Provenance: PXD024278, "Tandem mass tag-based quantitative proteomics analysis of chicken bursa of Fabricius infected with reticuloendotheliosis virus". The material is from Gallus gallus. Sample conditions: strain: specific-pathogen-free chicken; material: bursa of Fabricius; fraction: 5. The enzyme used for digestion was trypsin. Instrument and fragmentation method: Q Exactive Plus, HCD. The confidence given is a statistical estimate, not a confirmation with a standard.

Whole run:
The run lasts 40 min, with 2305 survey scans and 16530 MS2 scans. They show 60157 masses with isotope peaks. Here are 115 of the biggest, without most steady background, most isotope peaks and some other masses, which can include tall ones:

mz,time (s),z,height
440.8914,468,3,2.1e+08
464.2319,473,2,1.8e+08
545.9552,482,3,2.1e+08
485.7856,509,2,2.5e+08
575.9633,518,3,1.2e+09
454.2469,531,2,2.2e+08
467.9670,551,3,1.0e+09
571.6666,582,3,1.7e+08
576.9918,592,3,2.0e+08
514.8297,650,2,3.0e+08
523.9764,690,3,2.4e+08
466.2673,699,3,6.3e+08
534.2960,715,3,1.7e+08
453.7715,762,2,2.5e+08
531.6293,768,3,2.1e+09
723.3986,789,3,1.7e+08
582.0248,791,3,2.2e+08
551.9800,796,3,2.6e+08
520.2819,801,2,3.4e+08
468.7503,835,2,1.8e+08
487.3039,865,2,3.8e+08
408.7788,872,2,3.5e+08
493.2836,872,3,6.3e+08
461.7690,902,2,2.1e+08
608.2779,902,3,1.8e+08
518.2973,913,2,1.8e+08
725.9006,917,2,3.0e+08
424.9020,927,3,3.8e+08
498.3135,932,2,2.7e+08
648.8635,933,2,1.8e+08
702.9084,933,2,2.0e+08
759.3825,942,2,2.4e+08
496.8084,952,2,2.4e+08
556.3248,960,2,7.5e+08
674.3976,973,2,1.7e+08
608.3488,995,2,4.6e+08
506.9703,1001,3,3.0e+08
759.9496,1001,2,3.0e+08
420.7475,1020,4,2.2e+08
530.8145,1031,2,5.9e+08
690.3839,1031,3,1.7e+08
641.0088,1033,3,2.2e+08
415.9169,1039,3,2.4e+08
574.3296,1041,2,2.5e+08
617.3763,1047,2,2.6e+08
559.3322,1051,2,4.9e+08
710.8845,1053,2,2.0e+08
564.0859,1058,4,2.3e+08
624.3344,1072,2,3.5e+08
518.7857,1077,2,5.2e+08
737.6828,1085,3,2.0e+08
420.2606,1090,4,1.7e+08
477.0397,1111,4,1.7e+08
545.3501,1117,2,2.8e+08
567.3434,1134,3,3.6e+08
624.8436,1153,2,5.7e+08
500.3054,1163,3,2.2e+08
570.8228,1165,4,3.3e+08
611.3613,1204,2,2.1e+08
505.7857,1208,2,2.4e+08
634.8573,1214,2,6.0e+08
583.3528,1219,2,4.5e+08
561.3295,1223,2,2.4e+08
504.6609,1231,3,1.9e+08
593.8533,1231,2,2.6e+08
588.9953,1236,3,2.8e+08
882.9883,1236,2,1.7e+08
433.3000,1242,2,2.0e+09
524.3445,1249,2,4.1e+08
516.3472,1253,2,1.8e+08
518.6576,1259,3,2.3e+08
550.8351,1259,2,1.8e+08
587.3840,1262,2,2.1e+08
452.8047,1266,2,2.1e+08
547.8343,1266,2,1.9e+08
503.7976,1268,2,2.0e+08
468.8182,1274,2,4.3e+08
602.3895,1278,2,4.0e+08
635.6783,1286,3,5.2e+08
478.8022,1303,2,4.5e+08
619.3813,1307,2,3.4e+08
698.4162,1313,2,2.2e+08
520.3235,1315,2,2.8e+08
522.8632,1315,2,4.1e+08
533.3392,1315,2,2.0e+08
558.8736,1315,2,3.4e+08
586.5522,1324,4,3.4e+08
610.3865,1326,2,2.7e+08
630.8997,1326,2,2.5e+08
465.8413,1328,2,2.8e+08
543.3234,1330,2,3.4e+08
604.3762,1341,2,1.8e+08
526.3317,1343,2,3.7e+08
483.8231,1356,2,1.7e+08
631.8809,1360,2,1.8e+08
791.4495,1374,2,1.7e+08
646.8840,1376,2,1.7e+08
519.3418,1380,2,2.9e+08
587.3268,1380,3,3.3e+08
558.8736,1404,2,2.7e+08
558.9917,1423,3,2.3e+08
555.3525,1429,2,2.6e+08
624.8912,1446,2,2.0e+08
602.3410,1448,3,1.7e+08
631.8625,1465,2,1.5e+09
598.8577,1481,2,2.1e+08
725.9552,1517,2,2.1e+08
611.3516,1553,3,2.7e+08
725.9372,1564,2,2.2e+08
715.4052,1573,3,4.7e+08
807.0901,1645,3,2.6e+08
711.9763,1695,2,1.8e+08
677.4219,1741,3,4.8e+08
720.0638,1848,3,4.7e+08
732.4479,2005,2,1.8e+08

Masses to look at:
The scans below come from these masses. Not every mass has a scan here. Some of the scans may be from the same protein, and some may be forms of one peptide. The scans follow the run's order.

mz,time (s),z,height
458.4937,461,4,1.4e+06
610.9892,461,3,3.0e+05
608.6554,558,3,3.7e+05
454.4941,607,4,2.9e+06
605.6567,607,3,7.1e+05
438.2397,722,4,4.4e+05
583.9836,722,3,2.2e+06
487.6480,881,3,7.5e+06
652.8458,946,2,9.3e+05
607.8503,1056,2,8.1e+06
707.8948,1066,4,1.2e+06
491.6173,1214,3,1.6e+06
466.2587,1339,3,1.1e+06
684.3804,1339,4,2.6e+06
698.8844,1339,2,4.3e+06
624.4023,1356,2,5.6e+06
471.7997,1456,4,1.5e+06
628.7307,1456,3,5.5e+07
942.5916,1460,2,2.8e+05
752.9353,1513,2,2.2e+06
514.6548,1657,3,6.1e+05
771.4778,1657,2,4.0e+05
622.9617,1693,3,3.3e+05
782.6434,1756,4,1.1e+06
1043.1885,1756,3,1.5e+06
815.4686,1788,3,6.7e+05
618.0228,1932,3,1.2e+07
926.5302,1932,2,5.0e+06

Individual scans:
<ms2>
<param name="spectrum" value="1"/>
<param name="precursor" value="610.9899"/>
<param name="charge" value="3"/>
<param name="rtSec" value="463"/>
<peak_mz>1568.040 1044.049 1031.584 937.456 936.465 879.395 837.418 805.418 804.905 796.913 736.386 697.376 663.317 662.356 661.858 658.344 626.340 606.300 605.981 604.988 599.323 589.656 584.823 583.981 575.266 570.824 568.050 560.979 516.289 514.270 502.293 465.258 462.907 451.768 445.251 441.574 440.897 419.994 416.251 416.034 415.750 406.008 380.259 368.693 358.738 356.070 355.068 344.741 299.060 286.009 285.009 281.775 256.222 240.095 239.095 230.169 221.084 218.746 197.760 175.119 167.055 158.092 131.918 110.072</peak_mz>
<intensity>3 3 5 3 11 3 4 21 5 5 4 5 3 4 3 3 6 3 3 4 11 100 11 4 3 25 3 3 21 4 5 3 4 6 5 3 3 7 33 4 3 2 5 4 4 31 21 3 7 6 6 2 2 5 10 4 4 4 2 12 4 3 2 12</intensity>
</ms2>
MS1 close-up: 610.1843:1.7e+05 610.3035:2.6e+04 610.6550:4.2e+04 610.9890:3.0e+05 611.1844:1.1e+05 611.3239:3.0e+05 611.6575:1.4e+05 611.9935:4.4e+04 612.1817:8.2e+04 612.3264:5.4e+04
Fragment ions: {"175.119": "y1", "445.251": "y4", "516.289": "y5", "663.317": "y6", "358.738": "b2^2", "416.251": "b3^2", "451.768": "b4^2", "1031.584": "b5", "584.823": "b6^2", "658.344": "b7^2", "158.092": "y1-NH3", "599.323": "y6-CH4SO", "736.386": "y7-CH4SO", "936.465": "y9-CH4SO", "589.656": "prec-CH4SO^3", "604.988": "prec-H2O^3", "110.072": "Imm-H", "230.169": "whole tag"}
Best candidate: [TMT6plex]-K[TMT6plex]EDAEHM[Oxidation]AAAQR, secure, 99%

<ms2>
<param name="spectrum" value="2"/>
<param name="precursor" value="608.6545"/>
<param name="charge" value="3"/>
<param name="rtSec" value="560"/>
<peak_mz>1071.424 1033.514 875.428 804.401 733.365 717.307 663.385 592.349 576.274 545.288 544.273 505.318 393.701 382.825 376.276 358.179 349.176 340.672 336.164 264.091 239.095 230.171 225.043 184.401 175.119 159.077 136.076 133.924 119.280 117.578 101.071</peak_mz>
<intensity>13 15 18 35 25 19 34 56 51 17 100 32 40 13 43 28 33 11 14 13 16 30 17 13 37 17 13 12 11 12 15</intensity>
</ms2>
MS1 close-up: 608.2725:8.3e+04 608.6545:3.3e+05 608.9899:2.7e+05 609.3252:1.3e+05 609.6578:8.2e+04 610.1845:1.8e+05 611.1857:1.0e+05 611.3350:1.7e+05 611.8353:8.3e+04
Fragment ions: {"376.276": "y1", "505.318": "y2", "592.349": "y3", "663.385": "y4", "545.288": "b3", "733.365": "b5", "804.401": "b6", "1033.514": "b9", "101.071": "Imm-Q", "230.171": "whole tag"}
Best candidate: [TMT6plex]-NSNTSAASAQASEK[TMT6plex], secure, 99%

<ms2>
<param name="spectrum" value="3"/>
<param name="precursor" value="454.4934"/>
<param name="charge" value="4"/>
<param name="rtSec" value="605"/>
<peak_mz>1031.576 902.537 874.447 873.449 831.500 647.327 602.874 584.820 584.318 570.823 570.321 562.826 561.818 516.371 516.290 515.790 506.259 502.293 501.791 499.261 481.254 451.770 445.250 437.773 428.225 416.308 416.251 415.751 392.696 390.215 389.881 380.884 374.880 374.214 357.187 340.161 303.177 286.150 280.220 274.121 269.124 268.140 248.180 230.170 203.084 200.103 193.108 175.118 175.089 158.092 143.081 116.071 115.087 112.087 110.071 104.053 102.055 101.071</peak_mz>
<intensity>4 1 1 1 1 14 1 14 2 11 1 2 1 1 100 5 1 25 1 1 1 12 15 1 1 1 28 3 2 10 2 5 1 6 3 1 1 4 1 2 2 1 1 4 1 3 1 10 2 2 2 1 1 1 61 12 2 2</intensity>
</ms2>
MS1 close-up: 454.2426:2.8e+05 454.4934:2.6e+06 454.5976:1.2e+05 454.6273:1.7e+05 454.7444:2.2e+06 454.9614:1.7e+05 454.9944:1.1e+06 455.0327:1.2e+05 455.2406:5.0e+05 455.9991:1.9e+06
Relative to scan 1, the neutral mass is about 16.00 Da lighter. Shared peaks include that scan's b3^2, b4^2, b5, b6^2, y1, y4 and y5. Moved by the same mass: that scan's y6 to 647.327.
Fragment ions: {"175.118": "y1", "303.177": "y2", "374.214": "y3", "445.250": "y4", "516.290": "y5", "647.327": "y6", "392.696": "y7^2", "831.500": "b3", "416.251": "b3^2", "902.537": "b4", "451.770": "b4^2", "1031.576": "b5", "584.820": "b6^2", "390.215": "b6^3", "481.254": "b9^3", "158.092": "y1-NH3", "286.150": "y2-NH3", "357.187": "y3-NH3", "428.225": "y4-NH3", "499.261": "y5-NH3", "115.087": "internal AA-CO", "143.081": "internal AA", "175.089": "internal MA-CO", "200.103": "internal AQ", "203.084": "internal MA", "274.121": "internal MAA", "101.071": "Imm-Q", "102.055": "Imm-E", "104.053": "Imm-M", "110.071": "Imm-H", "112.087": "Imm-R-NH3", "230.170": "whole tag"}
Best candidate: [TMT6plex]-K[TMT6plex]EDAEHMAAAQR, secure, 99%

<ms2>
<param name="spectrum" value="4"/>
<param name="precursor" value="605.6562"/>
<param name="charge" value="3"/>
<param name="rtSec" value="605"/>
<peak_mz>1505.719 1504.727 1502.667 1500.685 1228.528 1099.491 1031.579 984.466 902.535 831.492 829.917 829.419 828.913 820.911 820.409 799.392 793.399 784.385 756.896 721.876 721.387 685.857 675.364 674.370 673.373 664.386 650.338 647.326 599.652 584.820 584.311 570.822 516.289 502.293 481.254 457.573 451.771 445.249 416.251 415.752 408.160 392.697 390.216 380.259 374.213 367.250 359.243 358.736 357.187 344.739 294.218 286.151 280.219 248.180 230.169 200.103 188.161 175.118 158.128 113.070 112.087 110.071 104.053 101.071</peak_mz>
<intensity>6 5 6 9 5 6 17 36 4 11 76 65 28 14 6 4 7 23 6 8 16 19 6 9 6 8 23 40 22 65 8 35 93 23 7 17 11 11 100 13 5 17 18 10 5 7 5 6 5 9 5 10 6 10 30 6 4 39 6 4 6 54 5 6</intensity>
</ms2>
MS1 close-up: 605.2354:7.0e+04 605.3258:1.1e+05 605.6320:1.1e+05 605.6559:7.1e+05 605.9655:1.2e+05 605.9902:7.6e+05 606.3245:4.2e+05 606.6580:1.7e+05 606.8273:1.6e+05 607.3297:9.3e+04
The same neutral mass as scan 3, at another charge and at about the same time. Shared peaks include that scan's b5, b6^2, y1, y3, y4, y5, y6 and y7^2.
Fragment ions: {"175.118": "y1", "374.213": "y3", "445.249": "y4", "516.289": "y5", "647.326": "y6", "784.385": "y7", "392.697": "y7^2", "984.466": "y9", "1099.491": "y10", "1228.528": "y11", "294.218": "b1^2", "358.736": "b2^2", "831.492": "b3", "416.251": "b3^2", "902.535": "b4", "451.771": "b4^2", "1031.579": "b5", "584.820": "b6^2", "650.338": "b7^2", "685.857": "b8^2", "756.896": "b10^2", "286.151": "y2-NH3", "357.187": "y3-NH3", "599.652": "prec-H2O^3", "200.103": "internal AQ", "101.071": "Imm-Q", "104.053": "Imm-M", "110.071": "Imm-H", "112.087": "Imm-R-NH3", "230.169": "whole tag"}
Best candidate: [TMT6plex]-K[TMT6plex]EDAEHMAAAQR, secure, 99%

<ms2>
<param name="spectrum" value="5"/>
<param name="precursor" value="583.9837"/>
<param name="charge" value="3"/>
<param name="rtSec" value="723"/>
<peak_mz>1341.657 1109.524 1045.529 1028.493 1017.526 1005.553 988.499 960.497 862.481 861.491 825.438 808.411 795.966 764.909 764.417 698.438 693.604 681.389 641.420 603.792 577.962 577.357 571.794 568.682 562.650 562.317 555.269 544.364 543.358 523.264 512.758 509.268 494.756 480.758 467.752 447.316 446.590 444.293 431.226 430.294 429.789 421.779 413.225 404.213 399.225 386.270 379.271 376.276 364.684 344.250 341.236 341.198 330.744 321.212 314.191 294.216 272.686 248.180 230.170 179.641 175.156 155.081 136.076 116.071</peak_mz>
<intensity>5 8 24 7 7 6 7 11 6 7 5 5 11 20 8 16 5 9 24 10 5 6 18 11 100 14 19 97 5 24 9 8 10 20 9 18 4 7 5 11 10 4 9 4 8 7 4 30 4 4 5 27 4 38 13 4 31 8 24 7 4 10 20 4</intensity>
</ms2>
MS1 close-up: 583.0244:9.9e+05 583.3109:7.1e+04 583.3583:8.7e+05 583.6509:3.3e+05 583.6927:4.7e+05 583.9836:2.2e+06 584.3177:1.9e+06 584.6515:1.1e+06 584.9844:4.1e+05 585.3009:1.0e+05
Fragment ions: {"376.276": "y1", "447.316": "y2", "544.364": "y3", "272.686": "y3^2", "641.420": "y4", "321.212": "y4^2", "698.438": "y5", "1005.553": "y8", "386.270": "b1", "1109.524": "b8", "555.269": "b8^2", "603.792": "b9^2", "681.389": "b4-CH4SO", "364.684": "b4-NH3^2", "825.438": "b6-CH4SO", "988.499": "b7-CH4SO", "1045.529": "b8-CH4SO", "562.650": "prec-CH4SO^3", "136.076": "Imm-Y", "230.170": "whole tag"}
Best candidate: [TMT6plex]-RPM[Oxidation]DGSYGPPAK[TMT6plex], secure, 99%

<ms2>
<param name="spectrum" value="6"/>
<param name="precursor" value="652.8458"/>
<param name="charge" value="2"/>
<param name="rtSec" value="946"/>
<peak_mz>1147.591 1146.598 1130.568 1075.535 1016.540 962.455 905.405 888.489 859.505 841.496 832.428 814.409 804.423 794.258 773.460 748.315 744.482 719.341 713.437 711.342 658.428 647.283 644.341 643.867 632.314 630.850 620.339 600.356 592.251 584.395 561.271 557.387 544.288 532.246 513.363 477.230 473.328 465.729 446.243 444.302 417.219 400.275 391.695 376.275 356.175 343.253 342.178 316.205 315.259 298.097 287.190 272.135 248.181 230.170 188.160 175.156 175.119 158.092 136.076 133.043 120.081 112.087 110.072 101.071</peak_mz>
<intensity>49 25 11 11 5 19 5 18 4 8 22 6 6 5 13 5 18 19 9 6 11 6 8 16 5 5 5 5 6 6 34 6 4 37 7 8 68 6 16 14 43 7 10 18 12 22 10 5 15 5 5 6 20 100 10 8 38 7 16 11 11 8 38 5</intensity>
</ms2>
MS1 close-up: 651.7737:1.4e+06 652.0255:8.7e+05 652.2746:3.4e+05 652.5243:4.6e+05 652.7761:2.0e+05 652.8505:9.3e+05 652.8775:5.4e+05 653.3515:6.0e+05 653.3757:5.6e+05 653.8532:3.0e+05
Fragment ions: {"175.119": "y1", "592.251": "y4", "905.405": "y7", "287.190": "b1", "400.275": "b2", "513.363": "b3", "584.395": "b4", "713.437": "b5", "841.496": "b6", "1130.568": "b8", "158.092": "y1-NH3", "101.071": "Imm-Q", "112.087": "Imm-R-NH3", "133.043": "Imm-C(cam)", "230.170": "whole tag"}
Best candidate: [TMT6plex]-GLLAEQC[Carbamidomethyl]ER, probable, 90%

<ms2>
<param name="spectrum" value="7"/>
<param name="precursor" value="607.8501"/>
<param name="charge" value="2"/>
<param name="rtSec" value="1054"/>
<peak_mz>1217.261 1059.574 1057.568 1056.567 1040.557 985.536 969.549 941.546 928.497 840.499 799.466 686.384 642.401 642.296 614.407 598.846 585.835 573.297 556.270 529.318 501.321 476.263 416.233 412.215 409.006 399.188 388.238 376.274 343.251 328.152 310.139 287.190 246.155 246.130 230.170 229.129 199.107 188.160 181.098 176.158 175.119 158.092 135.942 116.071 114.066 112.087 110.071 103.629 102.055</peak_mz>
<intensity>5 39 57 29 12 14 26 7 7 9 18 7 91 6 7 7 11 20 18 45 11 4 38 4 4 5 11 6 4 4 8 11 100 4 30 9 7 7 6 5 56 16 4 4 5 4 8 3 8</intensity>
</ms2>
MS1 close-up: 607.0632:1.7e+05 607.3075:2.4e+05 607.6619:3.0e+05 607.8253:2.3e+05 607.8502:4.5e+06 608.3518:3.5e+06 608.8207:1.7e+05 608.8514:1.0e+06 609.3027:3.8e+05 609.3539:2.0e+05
Fragment ions: {"175.119": "y1", "246.155": "y2", "573.297": "y5", "686.384": "y6", "799.466": "y7", "287.190": "b1", "416.233": "b2", "529.318": "b3", "642.401": "b4", "840.499": "b6", "969.549": "b7", "158.092": "y1-NH3", "229.129": "y2-NH3", "556.270": "y5-NH3", "388.238": "a2", "501.321": "a3", "614.407": "a4", "941.546": "a7", "598.846": "prec-H2O^2", "181.098": "internal PT-H2O", "199.107": "internal PT", "310.139": "internal PTE-H2O", "328.152": "internal PTE", "399.188": "internal PTEA", "102.055": "Imm-E", "112.087": "Imm-R-NH3", "230.170": "whole tag"}
Best candidate: [TMT6plex]-GEILPTEAR, secure, 99%

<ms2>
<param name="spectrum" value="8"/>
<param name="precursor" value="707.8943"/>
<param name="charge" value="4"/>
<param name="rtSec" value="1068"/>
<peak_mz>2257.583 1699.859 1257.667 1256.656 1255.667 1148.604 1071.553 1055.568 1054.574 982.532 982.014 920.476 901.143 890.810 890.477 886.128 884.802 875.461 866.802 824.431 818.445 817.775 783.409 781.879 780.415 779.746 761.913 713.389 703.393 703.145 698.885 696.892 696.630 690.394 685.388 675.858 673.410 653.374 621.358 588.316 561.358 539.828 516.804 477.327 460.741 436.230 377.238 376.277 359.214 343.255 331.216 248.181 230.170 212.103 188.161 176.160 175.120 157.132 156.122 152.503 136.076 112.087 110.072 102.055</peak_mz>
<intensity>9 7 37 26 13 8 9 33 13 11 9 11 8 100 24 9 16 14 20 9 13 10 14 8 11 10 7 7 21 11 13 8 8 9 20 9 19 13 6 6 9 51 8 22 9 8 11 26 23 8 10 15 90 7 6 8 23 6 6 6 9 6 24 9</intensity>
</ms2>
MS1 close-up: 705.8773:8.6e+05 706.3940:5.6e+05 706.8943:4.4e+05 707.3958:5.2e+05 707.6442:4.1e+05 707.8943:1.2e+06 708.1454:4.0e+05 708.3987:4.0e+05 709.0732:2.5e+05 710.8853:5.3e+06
Fragment ions: {"376.277": "y1", "477.327": "y2", "539.828": "y5^2", "761.913": "y9^2", "713.389": "y12^3", "817.775": "y15^3", "377.238": "b1", "561.358": "b3", "690.394": "b4", "653.374": "b7^2", "696.892": "b8^2", "875.461": "b11^2", "703.145": "prec-H2O^4", "703.393": "prec-NH3^4", "102.055": "Imm-E", "230.170": "whole tag"}
Best candidate: [TMT6plex]-FLAEEK[TMT6plex]ESNQDEK[TMT6plex]DTK[TMT6plex] via the M+1 peak, secure, 99%

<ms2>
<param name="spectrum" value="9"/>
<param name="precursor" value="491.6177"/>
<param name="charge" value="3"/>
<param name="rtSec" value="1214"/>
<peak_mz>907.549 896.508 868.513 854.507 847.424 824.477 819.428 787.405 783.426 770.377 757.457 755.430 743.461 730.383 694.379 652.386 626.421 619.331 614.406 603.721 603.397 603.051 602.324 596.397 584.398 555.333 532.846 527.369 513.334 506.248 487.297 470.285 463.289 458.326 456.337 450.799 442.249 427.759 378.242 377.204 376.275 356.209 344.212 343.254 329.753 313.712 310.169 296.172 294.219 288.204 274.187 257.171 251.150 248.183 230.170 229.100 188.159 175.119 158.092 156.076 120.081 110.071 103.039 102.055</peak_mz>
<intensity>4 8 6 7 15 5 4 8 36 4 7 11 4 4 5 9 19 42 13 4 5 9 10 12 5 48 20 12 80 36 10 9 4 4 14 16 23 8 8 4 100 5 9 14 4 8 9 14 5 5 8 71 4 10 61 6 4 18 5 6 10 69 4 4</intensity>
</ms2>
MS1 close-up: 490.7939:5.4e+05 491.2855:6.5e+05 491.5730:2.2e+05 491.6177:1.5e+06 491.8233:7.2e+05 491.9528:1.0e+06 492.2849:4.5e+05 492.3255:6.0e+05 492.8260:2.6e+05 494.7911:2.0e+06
Fragment ions: {"376.275": "y1", "513.334": "y2", "257.171": "y2^2", "626.421": "y3", "313.712": "y3^2", "757.457": "y4", "854.507": "y5", "427.759": "y5^2", "377.204": "b1", "506.248": "b2", "619.331": "b3", "847.424": "b5", "442.249": "b2-CH4SO", "555.333": "b3-CH4SO", "652.386": "b4-CH4SO", "783.426": "b5-CH4SO", "896.508": "b6-CH4SO", "819.428": "a5", "470.285": "prec-CH4SO^3", "229.100": "internal PM", "251.150": "internal IH", "102.055": "Imm-E", "110.071": "Imm-H", "230.170": "whole tag"}
Best candidate: [TMT6plex]-M[Oxidation]ELPMIHK[TMT6plex], secure, 99%

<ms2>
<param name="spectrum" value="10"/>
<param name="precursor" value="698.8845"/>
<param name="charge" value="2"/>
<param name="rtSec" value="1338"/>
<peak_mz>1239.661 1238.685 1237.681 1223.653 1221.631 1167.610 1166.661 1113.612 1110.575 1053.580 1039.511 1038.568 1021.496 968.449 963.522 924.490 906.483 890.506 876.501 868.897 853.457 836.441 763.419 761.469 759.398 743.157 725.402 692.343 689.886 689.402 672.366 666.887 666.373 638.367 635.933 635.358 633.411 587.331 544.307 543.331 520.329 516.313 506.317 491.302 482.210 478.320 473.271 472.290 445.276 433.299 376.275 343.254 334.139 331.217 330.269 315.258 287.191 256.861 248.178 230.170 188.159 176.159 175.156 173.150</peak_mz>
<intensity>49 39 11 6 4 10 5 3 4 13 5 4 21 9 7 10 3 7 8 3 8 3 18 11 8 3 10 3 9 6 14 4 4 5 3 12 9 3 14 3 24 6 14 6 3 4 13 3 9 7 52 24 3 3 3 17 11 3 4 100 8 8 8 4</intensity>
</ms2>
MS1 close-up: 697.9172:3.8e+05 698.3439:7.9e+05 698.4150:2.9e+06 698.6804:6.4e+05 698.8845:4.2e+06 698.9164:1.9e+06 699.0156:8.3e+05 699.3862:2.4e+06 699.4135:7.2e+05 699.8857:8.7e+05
Fragment ions: {"376.275": "y1", "491.302": "y2", "638.367": "y3", "725.402": "y4", "853.457": "y5", "924.490": "y6", "1110.575": "y7", "287.191": "b1", "473.271": "b2", "544.307": "b3", "672.366": "b4", "759.398": "b5", "1021.496": "b7", "836.441": "y5-NH3", "445.276": "a2", "516.313": "a3", "689.886": "prec-H2O^2", "230.170": "whole tag"}
Best candidate: [TMT6plex]-GWAQSFDK[TMT6plex], secure, 99%
Probable co-eluting peptide: [TMT6plex]-LYEQLSGK[TMT6plex], 2+, precursor 698.41. Ions: y2 433.299, b2 506.317, y3 520.329, y4 633.411, b3 635.358, y5 761.469, b4 763.419, b5 876.501, y7 1053.580

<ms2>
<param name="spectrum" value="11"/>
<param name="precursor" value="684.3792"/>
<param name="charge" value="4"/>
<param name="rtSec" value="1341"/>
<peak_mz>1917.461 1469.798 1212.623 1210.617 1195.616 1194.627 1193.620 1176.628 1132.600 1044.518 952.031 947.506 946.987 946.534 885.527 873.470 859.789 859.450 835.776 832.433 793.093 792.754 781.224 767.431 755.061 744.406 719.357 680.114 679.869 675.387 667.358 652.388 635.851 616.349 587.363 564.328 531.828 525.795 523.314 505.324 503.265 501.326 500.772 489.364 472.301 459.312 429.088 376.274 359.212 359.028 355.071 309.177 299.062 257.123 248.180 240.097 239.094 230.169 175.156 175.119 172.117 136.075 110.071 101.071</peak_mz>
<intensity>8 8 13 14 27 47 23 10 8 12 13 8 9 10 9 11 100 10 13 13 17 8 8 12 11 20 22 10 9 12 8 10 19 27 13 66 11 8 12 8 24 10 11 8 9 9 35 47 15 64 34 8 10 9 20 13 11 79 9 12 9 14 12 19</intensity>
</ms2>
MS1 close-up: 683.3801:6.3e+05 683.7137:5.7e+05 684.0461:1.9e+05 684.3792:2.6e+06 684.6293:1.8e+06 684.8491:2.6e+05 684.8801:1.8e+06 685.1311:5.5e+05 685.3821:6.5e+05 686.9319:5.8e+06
Fragment ions: {"376.274": "y1", "505.324": "y2", "531.828": "y5^2", "564.328": "y10^3", "952.031": "y12^2", "755.061": "y15^3", "792.754": "y16^3", "359.212": "b1", "472.301": "b2", "719.357": "b4", "832.433": "b5", "1044.518": "b7", "523.314": "y5-NH3^2", "679.869": "prec-H2O^4", "680.114": "prec-NH3^4", "230.169": "whole tag", "793.093": "y16^3 isotope"}
Best candidate: [TMT6plex]-EISC[Carbamidomethyl]LPDTLREEEAK[TMT6plex]EK[TMT6plex], probable, 85%

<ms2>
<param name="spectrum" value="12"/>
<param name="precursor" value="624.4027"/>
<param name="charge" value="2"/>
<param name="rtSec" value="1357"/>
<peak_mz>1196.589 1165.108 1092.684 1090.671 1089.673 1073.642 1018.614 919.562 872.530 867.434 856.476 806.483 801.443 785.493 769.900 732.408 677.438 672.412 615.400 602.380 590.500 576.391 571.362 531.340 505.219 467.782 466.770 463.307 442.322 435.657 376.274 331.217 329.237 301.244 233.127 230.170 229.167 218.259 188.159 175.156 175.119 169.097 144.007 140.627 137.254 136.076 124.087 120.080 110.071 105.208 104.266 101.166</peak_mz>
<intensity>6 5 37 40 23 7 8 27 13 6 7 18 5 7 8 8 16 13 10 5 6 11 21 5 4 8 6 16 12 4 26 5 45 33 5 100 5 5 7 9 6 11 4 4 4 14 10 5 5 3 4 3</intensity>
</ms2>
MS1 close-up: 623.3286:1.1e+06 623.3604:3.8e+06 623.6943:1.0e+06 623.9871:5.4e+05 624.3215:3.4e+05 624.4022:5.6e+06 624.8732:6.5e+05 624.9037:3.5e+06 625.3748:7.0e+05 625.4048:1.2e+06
Fragment ions: {"376.274": "y1", "463.307": "y2", "576.391": "y3", "677.438": "y4", "806.483": "y5", "919.562": "y6", "329.237": "b1", "442.322": "b2", "571.362": "b3", "672.412": "b4", "785.493": "b5", "872.530": "b6", "301.244": "a1", "615.400": "prec-H2O^2", "230.170": "whole tag"}
Best candidate: [TMT6plex]-VLETLSK[TMT6plex], favoured, 70%; else [TMT6plex]-VIETLSK[TMT6plex], outside chance, 30%
The I/L forms fit the peaks equally well.

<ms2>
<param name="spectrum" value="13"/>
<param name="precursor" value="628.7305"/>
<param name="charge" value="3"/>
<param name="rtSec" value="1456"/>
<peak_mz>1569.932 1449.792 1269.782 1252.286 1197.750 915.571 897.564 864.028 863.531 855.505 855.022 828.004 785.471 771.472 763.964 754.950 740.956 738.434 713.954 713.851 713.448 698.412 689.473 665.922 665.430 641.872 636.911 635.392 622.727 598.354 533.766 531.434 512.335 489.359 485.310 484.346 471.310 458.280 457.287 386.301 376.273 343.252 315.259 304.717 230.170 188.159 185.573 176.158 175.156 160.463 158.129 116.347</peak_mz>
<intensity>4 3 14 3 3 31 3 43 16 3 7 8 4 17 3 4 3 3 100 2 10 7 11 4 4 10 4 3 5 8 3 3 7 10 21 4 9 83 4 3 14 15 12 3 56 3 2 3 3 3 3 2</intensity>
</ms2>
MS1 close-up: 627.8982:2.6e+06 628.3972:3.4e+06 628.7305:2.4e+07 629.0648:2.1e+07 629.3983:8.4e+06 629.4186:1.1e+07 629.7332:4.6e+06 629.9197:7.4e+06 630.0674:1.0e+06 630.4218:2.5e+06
Fragment ions: {"376.273": "y1", "489.359": "y2", "689.473": "y4", "915.571": "y6", "636.911": "y7^2", "665.430": "y8^2", "713.954": "y9^2", "771.472": "y10^2", "343.252": "b1", "458.280": "b2", "485.310": "b5^2", "598.354": "b7^2", "641.872": "b8^2", "698.412": "b9^2", "754.950": "b10^2", "897.564": "y6-H2O", "315.259": "a1", "622.727": "prec-H2O^3", "512.335": "internal PGK[TMT6plex]", "738.434": "internal PGK[TMT6plex]PE", "230.170": "whole tag"}
Best candidate: [TMT6plex]-IDPGK[TMT6plex]PESILK[TMT6plex], secure, 99%

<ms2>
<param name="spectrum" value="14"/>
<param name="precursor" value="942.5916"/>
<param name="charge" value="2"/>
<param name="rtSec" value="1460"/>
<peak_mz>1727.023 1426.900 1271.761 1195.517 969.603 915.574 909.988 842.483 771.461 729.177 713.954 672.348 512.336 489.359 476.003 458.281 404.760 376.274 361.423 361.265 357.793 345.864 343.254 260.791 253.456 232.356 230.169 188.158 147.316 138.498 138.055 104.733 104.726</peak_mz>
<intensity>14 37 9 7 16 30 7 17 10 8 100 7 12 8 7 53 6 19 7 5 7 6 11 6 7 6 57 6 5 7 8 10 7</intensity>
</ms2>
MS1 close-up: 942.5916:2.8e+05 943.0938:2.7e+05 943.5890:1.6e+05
Same neutral mass as scan 13, in a different charge state and at about the same time. The peaks in common include scan 13's b1, b2, y1, y2, y6, y9^2 and y10^2.
Fragment ions: {"376.274": "y1", "489.359": "y2", "915.574": "y6", "1426.900": "y9", "713.954": "y9^2", "771.461": "y10^2", "343.254": "b1", "458.281": "b2", "969.603": "b5", "512.336": "internal PGK[TMT6plex]", "230.169": "whole tag"}
Best candidate: [TMT6plex]-IDPGK[TMT6plex]PESILK[TMT6plex], secure, 98%

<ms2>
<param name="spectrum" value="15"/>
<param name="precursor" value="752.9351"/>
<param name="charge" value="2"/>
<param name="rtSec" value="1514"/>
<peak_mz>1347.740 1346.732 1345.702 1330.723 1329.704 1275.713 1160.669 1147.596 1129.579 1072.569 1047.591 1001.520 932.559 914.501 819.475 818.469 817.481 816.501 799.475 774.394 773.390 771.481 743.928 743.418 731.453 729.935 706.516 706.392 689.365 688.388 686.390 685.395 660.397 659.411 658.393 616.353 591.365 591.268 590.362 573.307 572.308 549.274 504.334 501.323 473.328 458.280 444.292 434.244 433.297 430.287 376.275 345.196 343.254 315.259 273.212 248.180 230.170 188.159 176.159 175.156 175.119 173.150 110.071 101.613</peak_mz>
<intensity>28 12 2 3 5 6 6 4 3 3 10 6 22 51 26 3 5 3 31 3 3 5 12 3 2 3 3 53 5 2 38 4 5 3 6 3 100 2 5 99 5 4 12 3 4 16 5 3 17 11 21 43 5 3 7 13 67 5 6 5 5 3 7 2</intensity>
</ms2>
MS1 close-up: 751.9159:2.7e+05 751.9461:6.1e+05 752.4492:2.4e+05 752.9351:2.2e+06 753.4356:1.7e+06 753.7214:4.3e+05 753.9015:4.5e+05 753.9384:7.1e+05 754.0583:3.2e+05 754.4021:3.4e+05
Fragment ions: {"376.275": "y1", "591.365": "y3", "706.392": "y4", "819.475": "y5", "932.559": "y6", "1047.591": "y7", "1160.669": "y8", "345.196": "b1", "458.280": "b2", "573.307": "b3", "686.390": "b4", "799.475": "b5", "914.501": "b6", "689.365": "y4-NH3", "430.287": "a2", "658.393": "a4", "771.481": "a5", "743.928": "prec-H2O^2", "230.170": "whole tag"}
Best candidate: [TMT6plex]-DLDLLDQSK[TMT6plex], favoured, 65%; else [TMT6plex]-DLLDLDQSK[TMT6plex], outside chance, 5%
The peaks leave doubt about the order of one residue pair.

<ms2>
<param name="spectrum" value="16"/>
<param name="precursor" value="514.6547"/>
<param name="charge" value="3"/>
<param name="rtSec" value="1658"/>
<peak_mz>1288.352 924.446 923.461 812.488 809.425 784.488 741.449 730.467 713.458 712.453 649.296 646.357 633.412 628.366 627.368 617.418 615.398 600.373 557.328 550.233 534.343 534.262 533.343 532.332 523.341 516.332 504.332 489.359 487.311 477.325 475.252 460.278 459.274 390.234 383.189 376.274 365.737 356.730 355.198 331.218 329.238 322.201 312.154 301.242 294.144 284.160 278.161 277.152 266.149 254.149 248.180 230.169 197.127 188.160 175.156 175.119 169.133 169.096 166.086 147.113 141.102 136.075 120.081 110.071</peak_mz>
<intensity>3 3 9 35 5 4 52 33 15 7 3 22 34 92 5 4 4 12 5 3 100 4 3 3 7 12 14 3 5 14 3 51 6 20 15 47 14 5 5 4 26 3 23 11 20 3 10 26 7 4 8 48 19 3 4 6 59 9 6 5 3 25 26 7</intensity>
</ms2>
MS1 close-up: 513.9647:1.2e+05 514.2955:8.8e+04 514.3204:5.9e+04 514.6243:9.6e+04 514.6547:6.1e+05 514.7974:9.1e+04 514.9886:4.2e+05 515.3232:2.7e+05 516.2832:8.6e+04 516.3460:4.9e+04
Fragment ions: {"376.274": "y1", "477.325": "y2", "534.343": "y3", "633.412": "y4", "730.467": "y5", "365.737": "y5^2", "329.238": "b1", "460.278": "b2", "557.328": "b3", "628.366": "b4", "741.449": "b5", "812.488": "b6", "516.332": "y3-H2O", "615.398": "y4-H2O", "712.453": "y5-H2O", "356.730": "y5-H2O^2", "301.242": "a1", "600.373": "a4", "713.458": "a5", "784.488": "a6", "141.102": "internal PA-CO", "169.096": "internal PA", "169.133": "internal PV-CO", "197.127": "internal PV", "254.149": "internal PVG", "355.198": "internal PVGT", "230.169": "whole tag"}
Best candidate: [TMT6plex]-VMPALAPVGTK[TMT6plex], secure, 99%

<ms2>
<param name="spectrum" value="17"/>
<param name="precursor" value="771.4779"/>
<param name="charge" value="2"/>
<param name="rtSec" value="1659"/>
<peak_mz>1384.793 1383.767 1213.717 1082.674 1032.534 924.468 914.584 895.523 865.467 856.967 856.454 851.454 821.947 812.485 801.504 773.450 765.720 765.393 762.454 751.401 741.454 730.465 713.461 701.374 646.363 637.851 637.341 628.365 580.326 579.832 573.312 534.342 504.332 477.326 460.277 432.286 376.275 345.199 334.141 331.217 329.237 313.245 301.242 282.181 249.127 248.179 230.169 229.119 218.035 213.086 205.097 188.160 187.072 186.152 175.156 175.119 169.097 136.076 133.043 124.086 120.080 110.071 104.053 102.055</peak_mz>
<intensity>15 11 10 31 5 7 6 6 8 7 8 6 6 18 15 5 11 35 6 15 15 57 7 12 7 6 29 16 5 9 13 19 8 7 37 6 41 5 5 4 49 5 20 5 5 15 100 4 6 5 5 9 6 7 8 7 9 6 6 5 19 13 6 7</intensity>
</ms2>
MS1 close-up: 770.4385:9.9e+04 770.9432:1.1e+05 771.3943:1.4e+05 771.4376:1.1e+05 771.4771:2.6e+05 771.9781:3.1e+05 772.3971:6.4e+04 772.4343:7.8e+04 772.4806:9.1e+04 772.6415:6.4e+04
Same neutral mass as scan 16, in a different charge state and at about the same time. Shared peaks include that scan's b2, b4, b5, b6, y1, y2, y3 and y5.
Fragment ions: {"376.275": "y1", "477.326": "y2", "534.342": "y3", "730.465": "y5", "801.504": "y6", "914.584": "y7", "1082.674": "y9", "1213.717": "y10", "329.237": "b1", "460.277": "b2", "628.365": "b4", "741.454": "b5", "812.485": "b6", "301.242": "a1", "432.286": "a2", "713.461": "a5", "169.097": "internal PA", "282.181": "internal PAL", "104.053": "Imm-M", "230.169": "whole tag"}
Best candidate: [TMT6plex]-VMPALAPVGTK[TMT6plex], secure, 99%

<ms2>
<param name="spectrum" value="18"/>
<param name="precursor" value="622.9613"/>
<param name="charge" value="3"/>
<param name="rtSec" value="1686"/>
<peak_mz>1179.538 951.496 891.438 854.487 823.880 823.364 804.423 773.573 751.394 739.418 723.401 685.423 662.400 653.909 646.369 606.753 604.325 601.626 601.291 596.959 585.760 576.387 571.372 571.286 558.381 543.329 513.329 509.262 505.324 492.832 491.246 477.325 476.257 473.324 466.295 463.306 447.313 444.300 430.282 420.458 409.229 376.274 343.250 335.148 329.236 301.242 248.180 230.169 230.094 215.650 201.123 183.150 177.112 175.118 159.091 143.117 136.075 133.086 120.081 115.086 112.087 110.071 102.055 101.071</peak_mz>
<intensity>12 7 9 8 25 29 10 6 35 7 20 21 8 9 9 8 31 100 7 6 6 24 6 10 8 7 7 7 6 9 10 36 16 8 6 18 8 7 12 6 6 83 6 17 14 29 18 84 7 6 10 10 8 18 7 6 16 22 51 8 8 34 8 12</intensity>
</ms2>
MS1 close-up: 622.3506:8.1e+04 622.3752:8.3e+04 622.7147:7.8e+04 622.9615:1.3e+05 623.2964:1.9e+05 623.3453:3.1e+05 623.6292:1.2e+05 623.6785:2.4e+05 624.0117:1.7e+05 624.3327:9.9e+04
Fragment ions: nothing assigned
Best candidate: no peptide assigned

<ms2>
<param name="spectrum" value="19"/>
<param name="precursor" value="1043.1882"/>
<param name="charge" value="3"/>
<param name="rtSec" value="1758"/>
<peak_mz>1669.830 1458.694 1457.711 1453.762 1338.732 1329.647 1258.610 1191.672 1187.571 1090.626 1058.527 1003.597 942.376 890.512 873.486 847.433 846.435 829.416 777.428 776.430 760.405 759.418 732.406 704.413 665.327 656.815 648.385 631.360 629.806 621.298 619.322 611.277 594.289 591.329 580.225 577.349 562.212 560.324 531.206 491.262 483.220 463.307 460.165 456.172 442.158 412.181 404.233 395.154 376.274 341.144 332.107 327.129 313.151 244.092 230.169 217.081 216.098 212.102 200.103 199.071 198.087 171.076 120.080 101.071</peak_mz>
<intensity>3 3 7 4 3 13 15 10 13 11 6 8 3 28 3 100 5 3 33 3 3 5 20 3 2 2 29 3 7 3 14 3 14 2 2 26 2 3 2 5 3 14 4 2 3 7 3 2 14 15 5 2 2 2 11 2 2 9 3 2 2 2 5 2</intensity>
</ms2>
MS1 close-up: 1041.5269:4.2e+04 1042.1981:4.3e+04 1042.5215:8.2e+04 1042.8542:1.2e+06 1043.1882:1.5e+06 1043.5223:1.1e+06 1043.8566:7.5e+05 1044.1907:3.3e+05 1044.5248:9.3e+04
Fragment ions: {"376.274": "y1", "463.307": "y2", "577.349": "y3", "648.385": "y4", "777.428": "y5", "890.512": "y6", "1003.597": "y7", "1090.626": "y8", "1191.672": "y9", "1338.732": "y10", "1453.762": "y11", "1669.830": "y13", "404.233": "b2", "491.262": "b3", "619.322": "b4", "732.406": "b5", "847.433": "b6", "1058.527": "b8", "1187.571": "b9", "1258.610": "b10", "1329.647": "b11", "1457.711": "b12", "560.324": "y3-NH3", "631.360": "y4-NH3", "759.418": "y5-H2O", "760.405": "y5-NH3", "873.486": "y6-NH3", "829.416": "b6-H2O", "591.329": "a4", "704.413": "a5", "198.087": "internal SQ-H2O", "199.071": "internal SE-H2O", "200.103": "internal AQ", "212.102": "internal PN", "216.098": "internal SQ", "217.081": "internal SE", "244.092": "internal NE", "327.129": "internal DPN", "332.107": "internal SED", "341.144": "internal PNE", "412.181": "internal PNEA", "456.172": "internal DPNE", "460.165": "internal QSED", "483.220": "internal PNEAA", "611.277": "internal PNEAAQ", "101.071": "Imm-Q", "120.080": "Imm-F", "230.169": "whole tag"}
Best candidate: [TMT6plex]-SSSQLDPNEAAQSEDFTSLLEANSK[TMT6plex] via the M+1 peak, secure, 99%

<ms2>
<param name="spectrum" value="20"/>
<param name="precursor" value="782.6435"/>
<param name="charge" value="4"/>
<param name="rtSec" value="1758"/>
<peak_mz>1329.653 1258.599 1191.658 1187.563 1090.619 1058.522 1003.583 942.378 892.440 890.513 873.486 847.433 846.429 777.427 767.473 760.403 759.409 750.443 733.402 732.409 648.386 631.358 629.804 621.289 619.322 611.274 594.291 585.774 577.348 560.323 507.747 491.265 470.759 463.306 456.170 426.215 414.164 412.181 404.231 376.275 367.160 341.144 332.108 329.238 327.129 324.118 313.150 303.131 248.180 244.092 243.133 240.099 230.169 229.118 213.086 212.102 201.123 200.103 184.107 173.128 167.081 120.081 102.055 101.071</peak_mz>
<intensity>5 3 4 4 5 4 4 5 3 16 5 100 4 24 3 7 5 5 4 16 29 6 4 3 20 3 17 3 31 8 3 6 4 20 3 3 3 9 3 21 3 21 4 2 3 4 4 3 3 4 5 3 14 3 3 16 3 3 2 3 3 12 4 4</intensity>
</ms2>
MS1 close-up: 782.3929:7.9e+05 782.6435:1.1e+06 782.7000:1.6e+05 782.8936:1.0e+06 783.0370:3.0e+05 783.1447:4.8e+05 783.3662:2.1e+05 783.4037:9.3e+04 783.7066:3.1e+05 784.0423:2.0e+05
Fragment ions: {"376.275": "y1", "463.306": "y2", "577.348": "y3", "648.386": "y4", "777.427": "y5", "890.513": "y6", "1003.583": "y7", "1090.619": "y8", "1191.658": "y9", "404.231": "b2", "491.265": "b3", "619.322": "b4", "732.409": "b5", "847.433": "b6", "1058.522": "b8", "1187.563": "b9", "1258.599": "b10", "1329.653": "b11", "560.323": "y3-NH3", "631.358": "y4-NH3", "759.409": "y5-H2O", "760.403": "y5-NH3", "873.486": "y6-NH3", "173.128": "internal SL-CO", "184.107": "internal PN-CO", "200.103": "internal AQ", "201.123": "internal SL", "212.102": "internal PN", "213.086": "internal DP", "229.118": "internal LD", "243.133": "internal LE", "244.092": "internal NE", "303.131": "internal SSQ", "327.129": "internal DPN", "332.108": "internal SED", "341.144": "internal PNE", "412.181": "internal PNEA", "456.170": "internal DPNE", "611.274": "internal PNEAAQ", "101.071": "Imm-Q", "102.055": "Imm-E", "120.081": "Imm-F", "230.169": "whole tag"}
Best candidate: [TMT6plex]-SSSQLDPNEAAQSEDFTSLLEANSK[TMT6plex] via the M+1 peak, secure, 99%

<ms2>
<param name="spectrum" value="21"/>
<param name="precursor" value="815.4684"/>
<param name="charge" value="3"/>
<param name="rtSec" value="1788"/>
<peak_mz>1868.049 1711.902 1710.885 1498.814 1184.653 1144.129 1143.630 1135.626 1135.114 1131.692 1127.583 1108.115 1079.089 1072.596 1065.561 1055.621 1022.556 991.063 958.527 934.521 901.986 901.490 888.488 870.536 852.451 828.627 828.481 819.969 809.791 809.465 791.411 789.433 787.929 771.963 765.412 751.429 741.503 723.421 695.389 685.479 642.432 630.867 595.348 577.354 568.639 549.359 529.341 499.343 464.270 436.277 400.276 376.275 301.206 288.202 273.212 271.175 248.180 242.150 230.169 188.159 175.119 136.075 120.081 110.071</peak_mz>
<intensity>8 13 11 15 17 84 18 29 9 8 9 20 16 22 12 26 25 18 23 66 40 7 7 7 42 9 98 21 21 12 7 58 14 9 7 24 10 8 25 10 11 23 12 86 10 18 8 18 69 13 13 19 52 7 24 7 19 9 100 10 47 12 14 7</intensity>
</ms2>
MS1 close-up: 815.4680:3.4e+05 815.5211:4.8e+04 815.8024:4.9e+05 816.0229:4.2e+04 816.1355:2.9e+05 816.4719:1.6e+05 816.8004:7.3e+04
Fragment ions: {"175.119": "y1", "288.202": "y2", "529.341": "y4", "642.432": "y5", "741.503": "y6", "870.536": "y7", "1055.621": "y9", "1184.653": "y10", "828.481": "y12^2", "1868.049": "y14", "934.521": "y14^2", "991.063": "y15^2", "1072.596": "y16^2", "301.206": "b1", "464.270": "b2", "577.354": "b3", "789.433": "b5", "630.867": "b7^2", "695.389": "b8^2", "787.929": "b10^2", "852.451": "b11^2", "901.986": "b12^2", "958.527": "b13^2", "1022.556": "b14^2", "1079.089": "b15^2", "271.175": "y2-NH3", "819.969": "y12-NH3^2", "273.212": "a1", "436.277": "a2", "549.359": "a3", "809.465": "prec-H2O^3", "809.791": "prec-NH3^3", "242.150": "internal LQ", "136.075": "Imm-Y", "230.169": "whole tag"}
Best candidate: [TMT6plex]-AYLPDNK[TMT6plex]EGQEVLQLLR, secure, 99%

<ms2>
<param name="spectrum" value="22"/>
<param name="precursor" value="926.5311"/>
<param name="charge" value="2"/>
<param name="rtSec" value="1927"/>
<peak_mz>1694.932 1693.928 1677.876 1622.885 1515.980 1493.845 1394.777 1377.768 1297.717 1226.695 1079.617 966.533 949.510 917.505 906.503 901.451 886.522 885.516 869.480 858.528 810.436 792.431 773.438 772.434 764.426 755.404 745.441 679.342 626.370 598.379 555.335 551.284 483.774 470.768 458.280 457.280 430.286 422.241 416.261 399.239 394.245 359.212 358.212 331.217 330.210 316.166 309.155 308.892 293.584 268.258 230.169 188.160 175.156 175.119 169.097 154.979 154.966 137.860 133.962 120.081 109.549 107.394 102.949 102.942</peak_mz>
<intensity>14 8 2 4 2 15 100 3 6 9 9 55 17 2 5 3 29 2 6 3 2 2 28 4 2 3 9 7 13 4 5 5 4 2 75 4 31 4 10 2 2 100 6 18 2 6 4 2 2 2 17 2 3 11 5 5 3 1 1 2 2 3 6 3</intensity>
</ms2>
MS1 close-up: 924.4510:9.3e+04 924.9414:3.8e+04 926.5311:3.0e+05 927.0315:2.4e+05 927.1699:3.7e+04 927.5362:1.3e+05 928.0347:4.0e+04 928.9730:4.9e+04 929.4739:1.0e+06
Fragment ions: {"175.119": "y1", "416.261": "y3", "772.434": "y6", "869.480": "y7", "966.533": "y8", "483.774": "y8^2", "1079.617": "y9", "1226.695": "y10", "1297.717": "y11", "1394.777": "y12", "1493.845": "y13", "359.212": "b1", "458.280": "b2", "555.335": "b3", "626.370": "b4", "773.438": "b5", "886.522": "b6", "399.239": "y3-NH3", "755.404": "y6-NH3", "949.510": "y8-NH3", "331.217": "a1", "430.286": "a2", "598.379": "a4", "745.441": "a5", "858.528": "a6", "169.097": "internal PA", "309.155": "internal PPN", "316.166": "internal PAF", "358.212": "internal FLP", "422.241": "internal LPPN", "551.284": "internal PPNLE", "679.342": "internal PPNLEQ", "120.081": "Imm-F", "230.169": "whole tag"}
Best candidate: [TMT6plex]-EVPAFLPPNLEQLR, secure, 99%

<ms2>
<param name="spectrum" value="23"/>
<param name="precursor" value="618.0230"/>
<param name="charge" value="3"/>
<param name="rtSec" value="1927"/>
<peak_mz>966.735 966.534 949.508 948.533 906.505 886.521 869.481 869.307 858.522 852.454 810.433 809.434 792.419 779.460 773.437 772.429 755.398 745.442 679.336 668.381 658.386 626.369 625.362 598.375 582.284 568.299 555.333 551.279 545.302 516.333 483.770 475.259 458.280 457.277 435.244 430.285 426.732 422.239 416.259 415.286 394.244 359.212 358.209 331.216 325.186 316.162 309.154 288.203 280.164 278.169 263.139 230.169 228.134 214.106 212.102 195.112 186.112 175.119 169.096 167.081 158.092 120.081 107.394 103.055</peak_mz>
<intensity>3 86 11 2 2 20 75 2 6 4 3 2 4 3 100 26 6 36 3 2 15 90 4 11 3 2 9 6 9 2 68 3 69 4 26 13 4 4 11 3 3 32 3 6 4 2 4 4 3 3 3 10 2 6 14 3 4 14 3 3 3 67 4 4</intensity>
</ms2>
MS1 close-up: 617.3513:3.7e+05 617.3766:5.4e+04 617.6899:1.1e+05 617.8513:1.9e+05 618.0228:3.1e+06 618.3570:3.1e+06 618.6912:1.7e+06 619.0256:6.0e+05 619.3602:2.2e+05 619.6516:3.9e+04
Same neutral mass as scan 22, in a different charge state and at about the same time. The peaks in common include scan 22's b5, b6, y1, y3, y6, y7, y8 and y8^2.
Fragment ions: {"175.119": "y1", "288.203": "y2", "416.259": "y3", "545.302": "y4", "658.386": "y5", "772.429": "y6", "869.481": "y7", "435.244": "y7^2", "966.534": "y8", "483.770": "y8^2", "359.212": "b1", "458.280": "b2", "555.333": "b3", "626.369": "b4", "773.437": "b5", "886.521": "b6", "158.092": "y1-NH3", "755.398": "y6-NH3", "852.454": "y7-NH3", "426.732": "y7-NH3^2", "949.508": "y8-NH3", "475.259": "y8-NH3^2", "331.216": "a1", "430.285": "a2", "598.375": "a4", "745.442": "a5", "858.522": "a6", "169.096": "internal PA", "195.112": "internal PP", "212.102": "internal PN", "228.134": "internal NL", "309.154": "internal PPN", "316.162": "internal PAF", "325.186": "internal PNL", "358.209": "internal FLP", "422.239": "internal LPPN", "551.279": "internal PPNLE", "582.284": "internal PNLEQ", "679.336": "internal PPNLEQ", "120.081": "Imm-F", "230.169": "whole tag"}
Best candidate: [TMT6plex]-EVPAFLPPNLEQLR, secure, 99%

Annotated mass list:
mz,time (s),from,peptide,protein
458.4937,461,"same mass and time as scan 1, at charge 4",[TMT6plex]-K[TMT6plex]EDAEHM[Oxidation]AAAQR,ARFGEF2
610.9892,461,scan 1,[TMT6plex]-K[TMT6plex]EDAEHM[Oxidation]AAAQR,ARFGEF2
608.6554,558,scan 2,[TMT6plex]-NSNTSAASAQASEK[TMT6plex],MGA
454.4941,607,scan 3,[TMT6plex]-K[TMT6plex]EDAEHMAAAQR,ARFGEF2
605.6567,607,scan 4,[TMT6plex]-K[TMT6plex]EDAEHMAAAQR,ARFGEF2
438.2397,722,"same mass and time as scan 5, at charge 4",[TMT6plex]-RPM[Oxidation]DGSYGPPAK[TMT6plex],ARID1A
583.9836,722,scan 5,[TMT6plex]-RPM[Oxidation]DGSYGPPAK[TMT6plex],ARID1A
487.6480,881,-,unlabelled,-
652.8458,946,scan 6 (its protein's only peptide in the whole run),[TMT6plex]-GLLAEQC[Carbamidomethyl]ER,YARS2 (rests on one peptide)
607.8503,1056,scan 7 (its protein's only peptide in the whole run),[TMT6plex]-GEILPTEAR,XRN1 (rests on one peptide)
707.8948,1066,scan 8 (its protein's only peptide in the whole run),[TMT6plex]-FLAEEK[TMT6plex]ESNQDEK[TMT6plex]DTK[TMT6plex] via the M+1 peak,DTX3L (rests on one peptide)
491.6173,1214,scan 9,[TMT6plex]-M[Oxidation]ELPMIHK[TMT6plex],ARID1A
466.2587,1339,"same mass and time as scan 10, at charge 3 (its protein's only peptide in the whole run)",[TMT6plex]-GWAQSFDK[TMT6plex],RGS19 (rests on one peptide)
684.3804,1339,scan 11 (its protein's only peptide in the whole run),[TMT6plex]-EISC[Carbamidomethyl]LPDTLREEEAK[TMT6plex]EK[TMT6plex],EIF2B4 (rests on one peptide)
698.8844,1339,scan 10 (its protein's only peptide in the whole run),[TMT6plex]-GWAQSFDK[TMT6plex],RGS19 (rests on one peptide)
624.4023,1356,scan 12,[TMT6plex]-VLETLSK[TMT6plex] (I or L uncertain),ARID1A
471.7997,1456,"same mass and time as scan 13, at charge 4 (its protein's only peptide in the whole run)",[TMT6plex]-IDPGK[TMT6plex]PESILK[TMT6plex],mesd (rests on one peptide)
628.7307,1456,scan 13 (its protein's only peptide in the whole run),[TMT6plex]-IDPGK[TMT6plex]PESILK[TMT6plex],mesd (rests on one peptide)
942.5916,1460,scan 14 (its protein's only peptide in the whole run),[TMT6plex]-IDPGK[TMT6plex]PESILK[TMT6plex],mesd (rests on one peptide)
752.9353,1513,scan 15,[TMT6plex]-DLDLLDQSK[TMT6plex] (uncertain),-
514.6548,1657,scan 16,[TMT6plex]-VMPALAPVGTK[TMT6plex],MGA
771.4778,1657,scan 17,[TMT6plex]-VMPALAPVGTK[TMT6plex],MGA
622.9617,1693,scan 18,unlabelled,-
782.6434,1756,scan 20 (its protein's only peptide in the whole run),[TMT6plex]-SSSQLDPNEAAQSEDFTSLLEANSK[TMT6plex] via the M+1 peak,WAPL (rests on one peptide)
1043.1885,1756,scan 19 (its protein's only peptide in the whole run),[TMT6plex]-SSSQLDPNEAAQSEDFTSLLEANSK[TMT6plex] via the M+1 peak,WAPL (rests on one peptide)
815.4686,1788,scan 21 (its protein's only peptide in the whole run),[TMT6plex]-AYLPDNK[TMT6plex]EGQEVLQLLR,DTX3L (rests on one peptide)
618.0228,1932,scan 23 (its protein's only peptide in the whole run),[TMT6plex]-EVPAFLPPNLEQLR,PRELP (rests on one peptide)
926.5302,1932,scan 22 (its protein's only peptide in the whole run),[TMT6plex]-EVPAFLPPNLEQLR,PRELP (rests on one peptide)

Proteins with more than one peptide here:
- Scans 2, 16 and 17: 2 peptides of MAX gene-associated protein (MGA, A0A8V0ZDP0). These scans cover residues 2830-2843 and 3204-3214 of its 3228 residues.
- Scans 5, 9 and 12: 3 peptides of AT-rich interaction domain 1A (ARID1A, A0A8V0YQD7). These scans cover residues 1373-1384, 1855-1862 and 2110-2116 of its 2277 residues.
- Scans 8 and 21: 2 peptides of E3 ubiquitin-protein ligase (DTX3L, A0A8V0ZF21). These scans cover residues 345-360 and 659-675 of its 737 residues.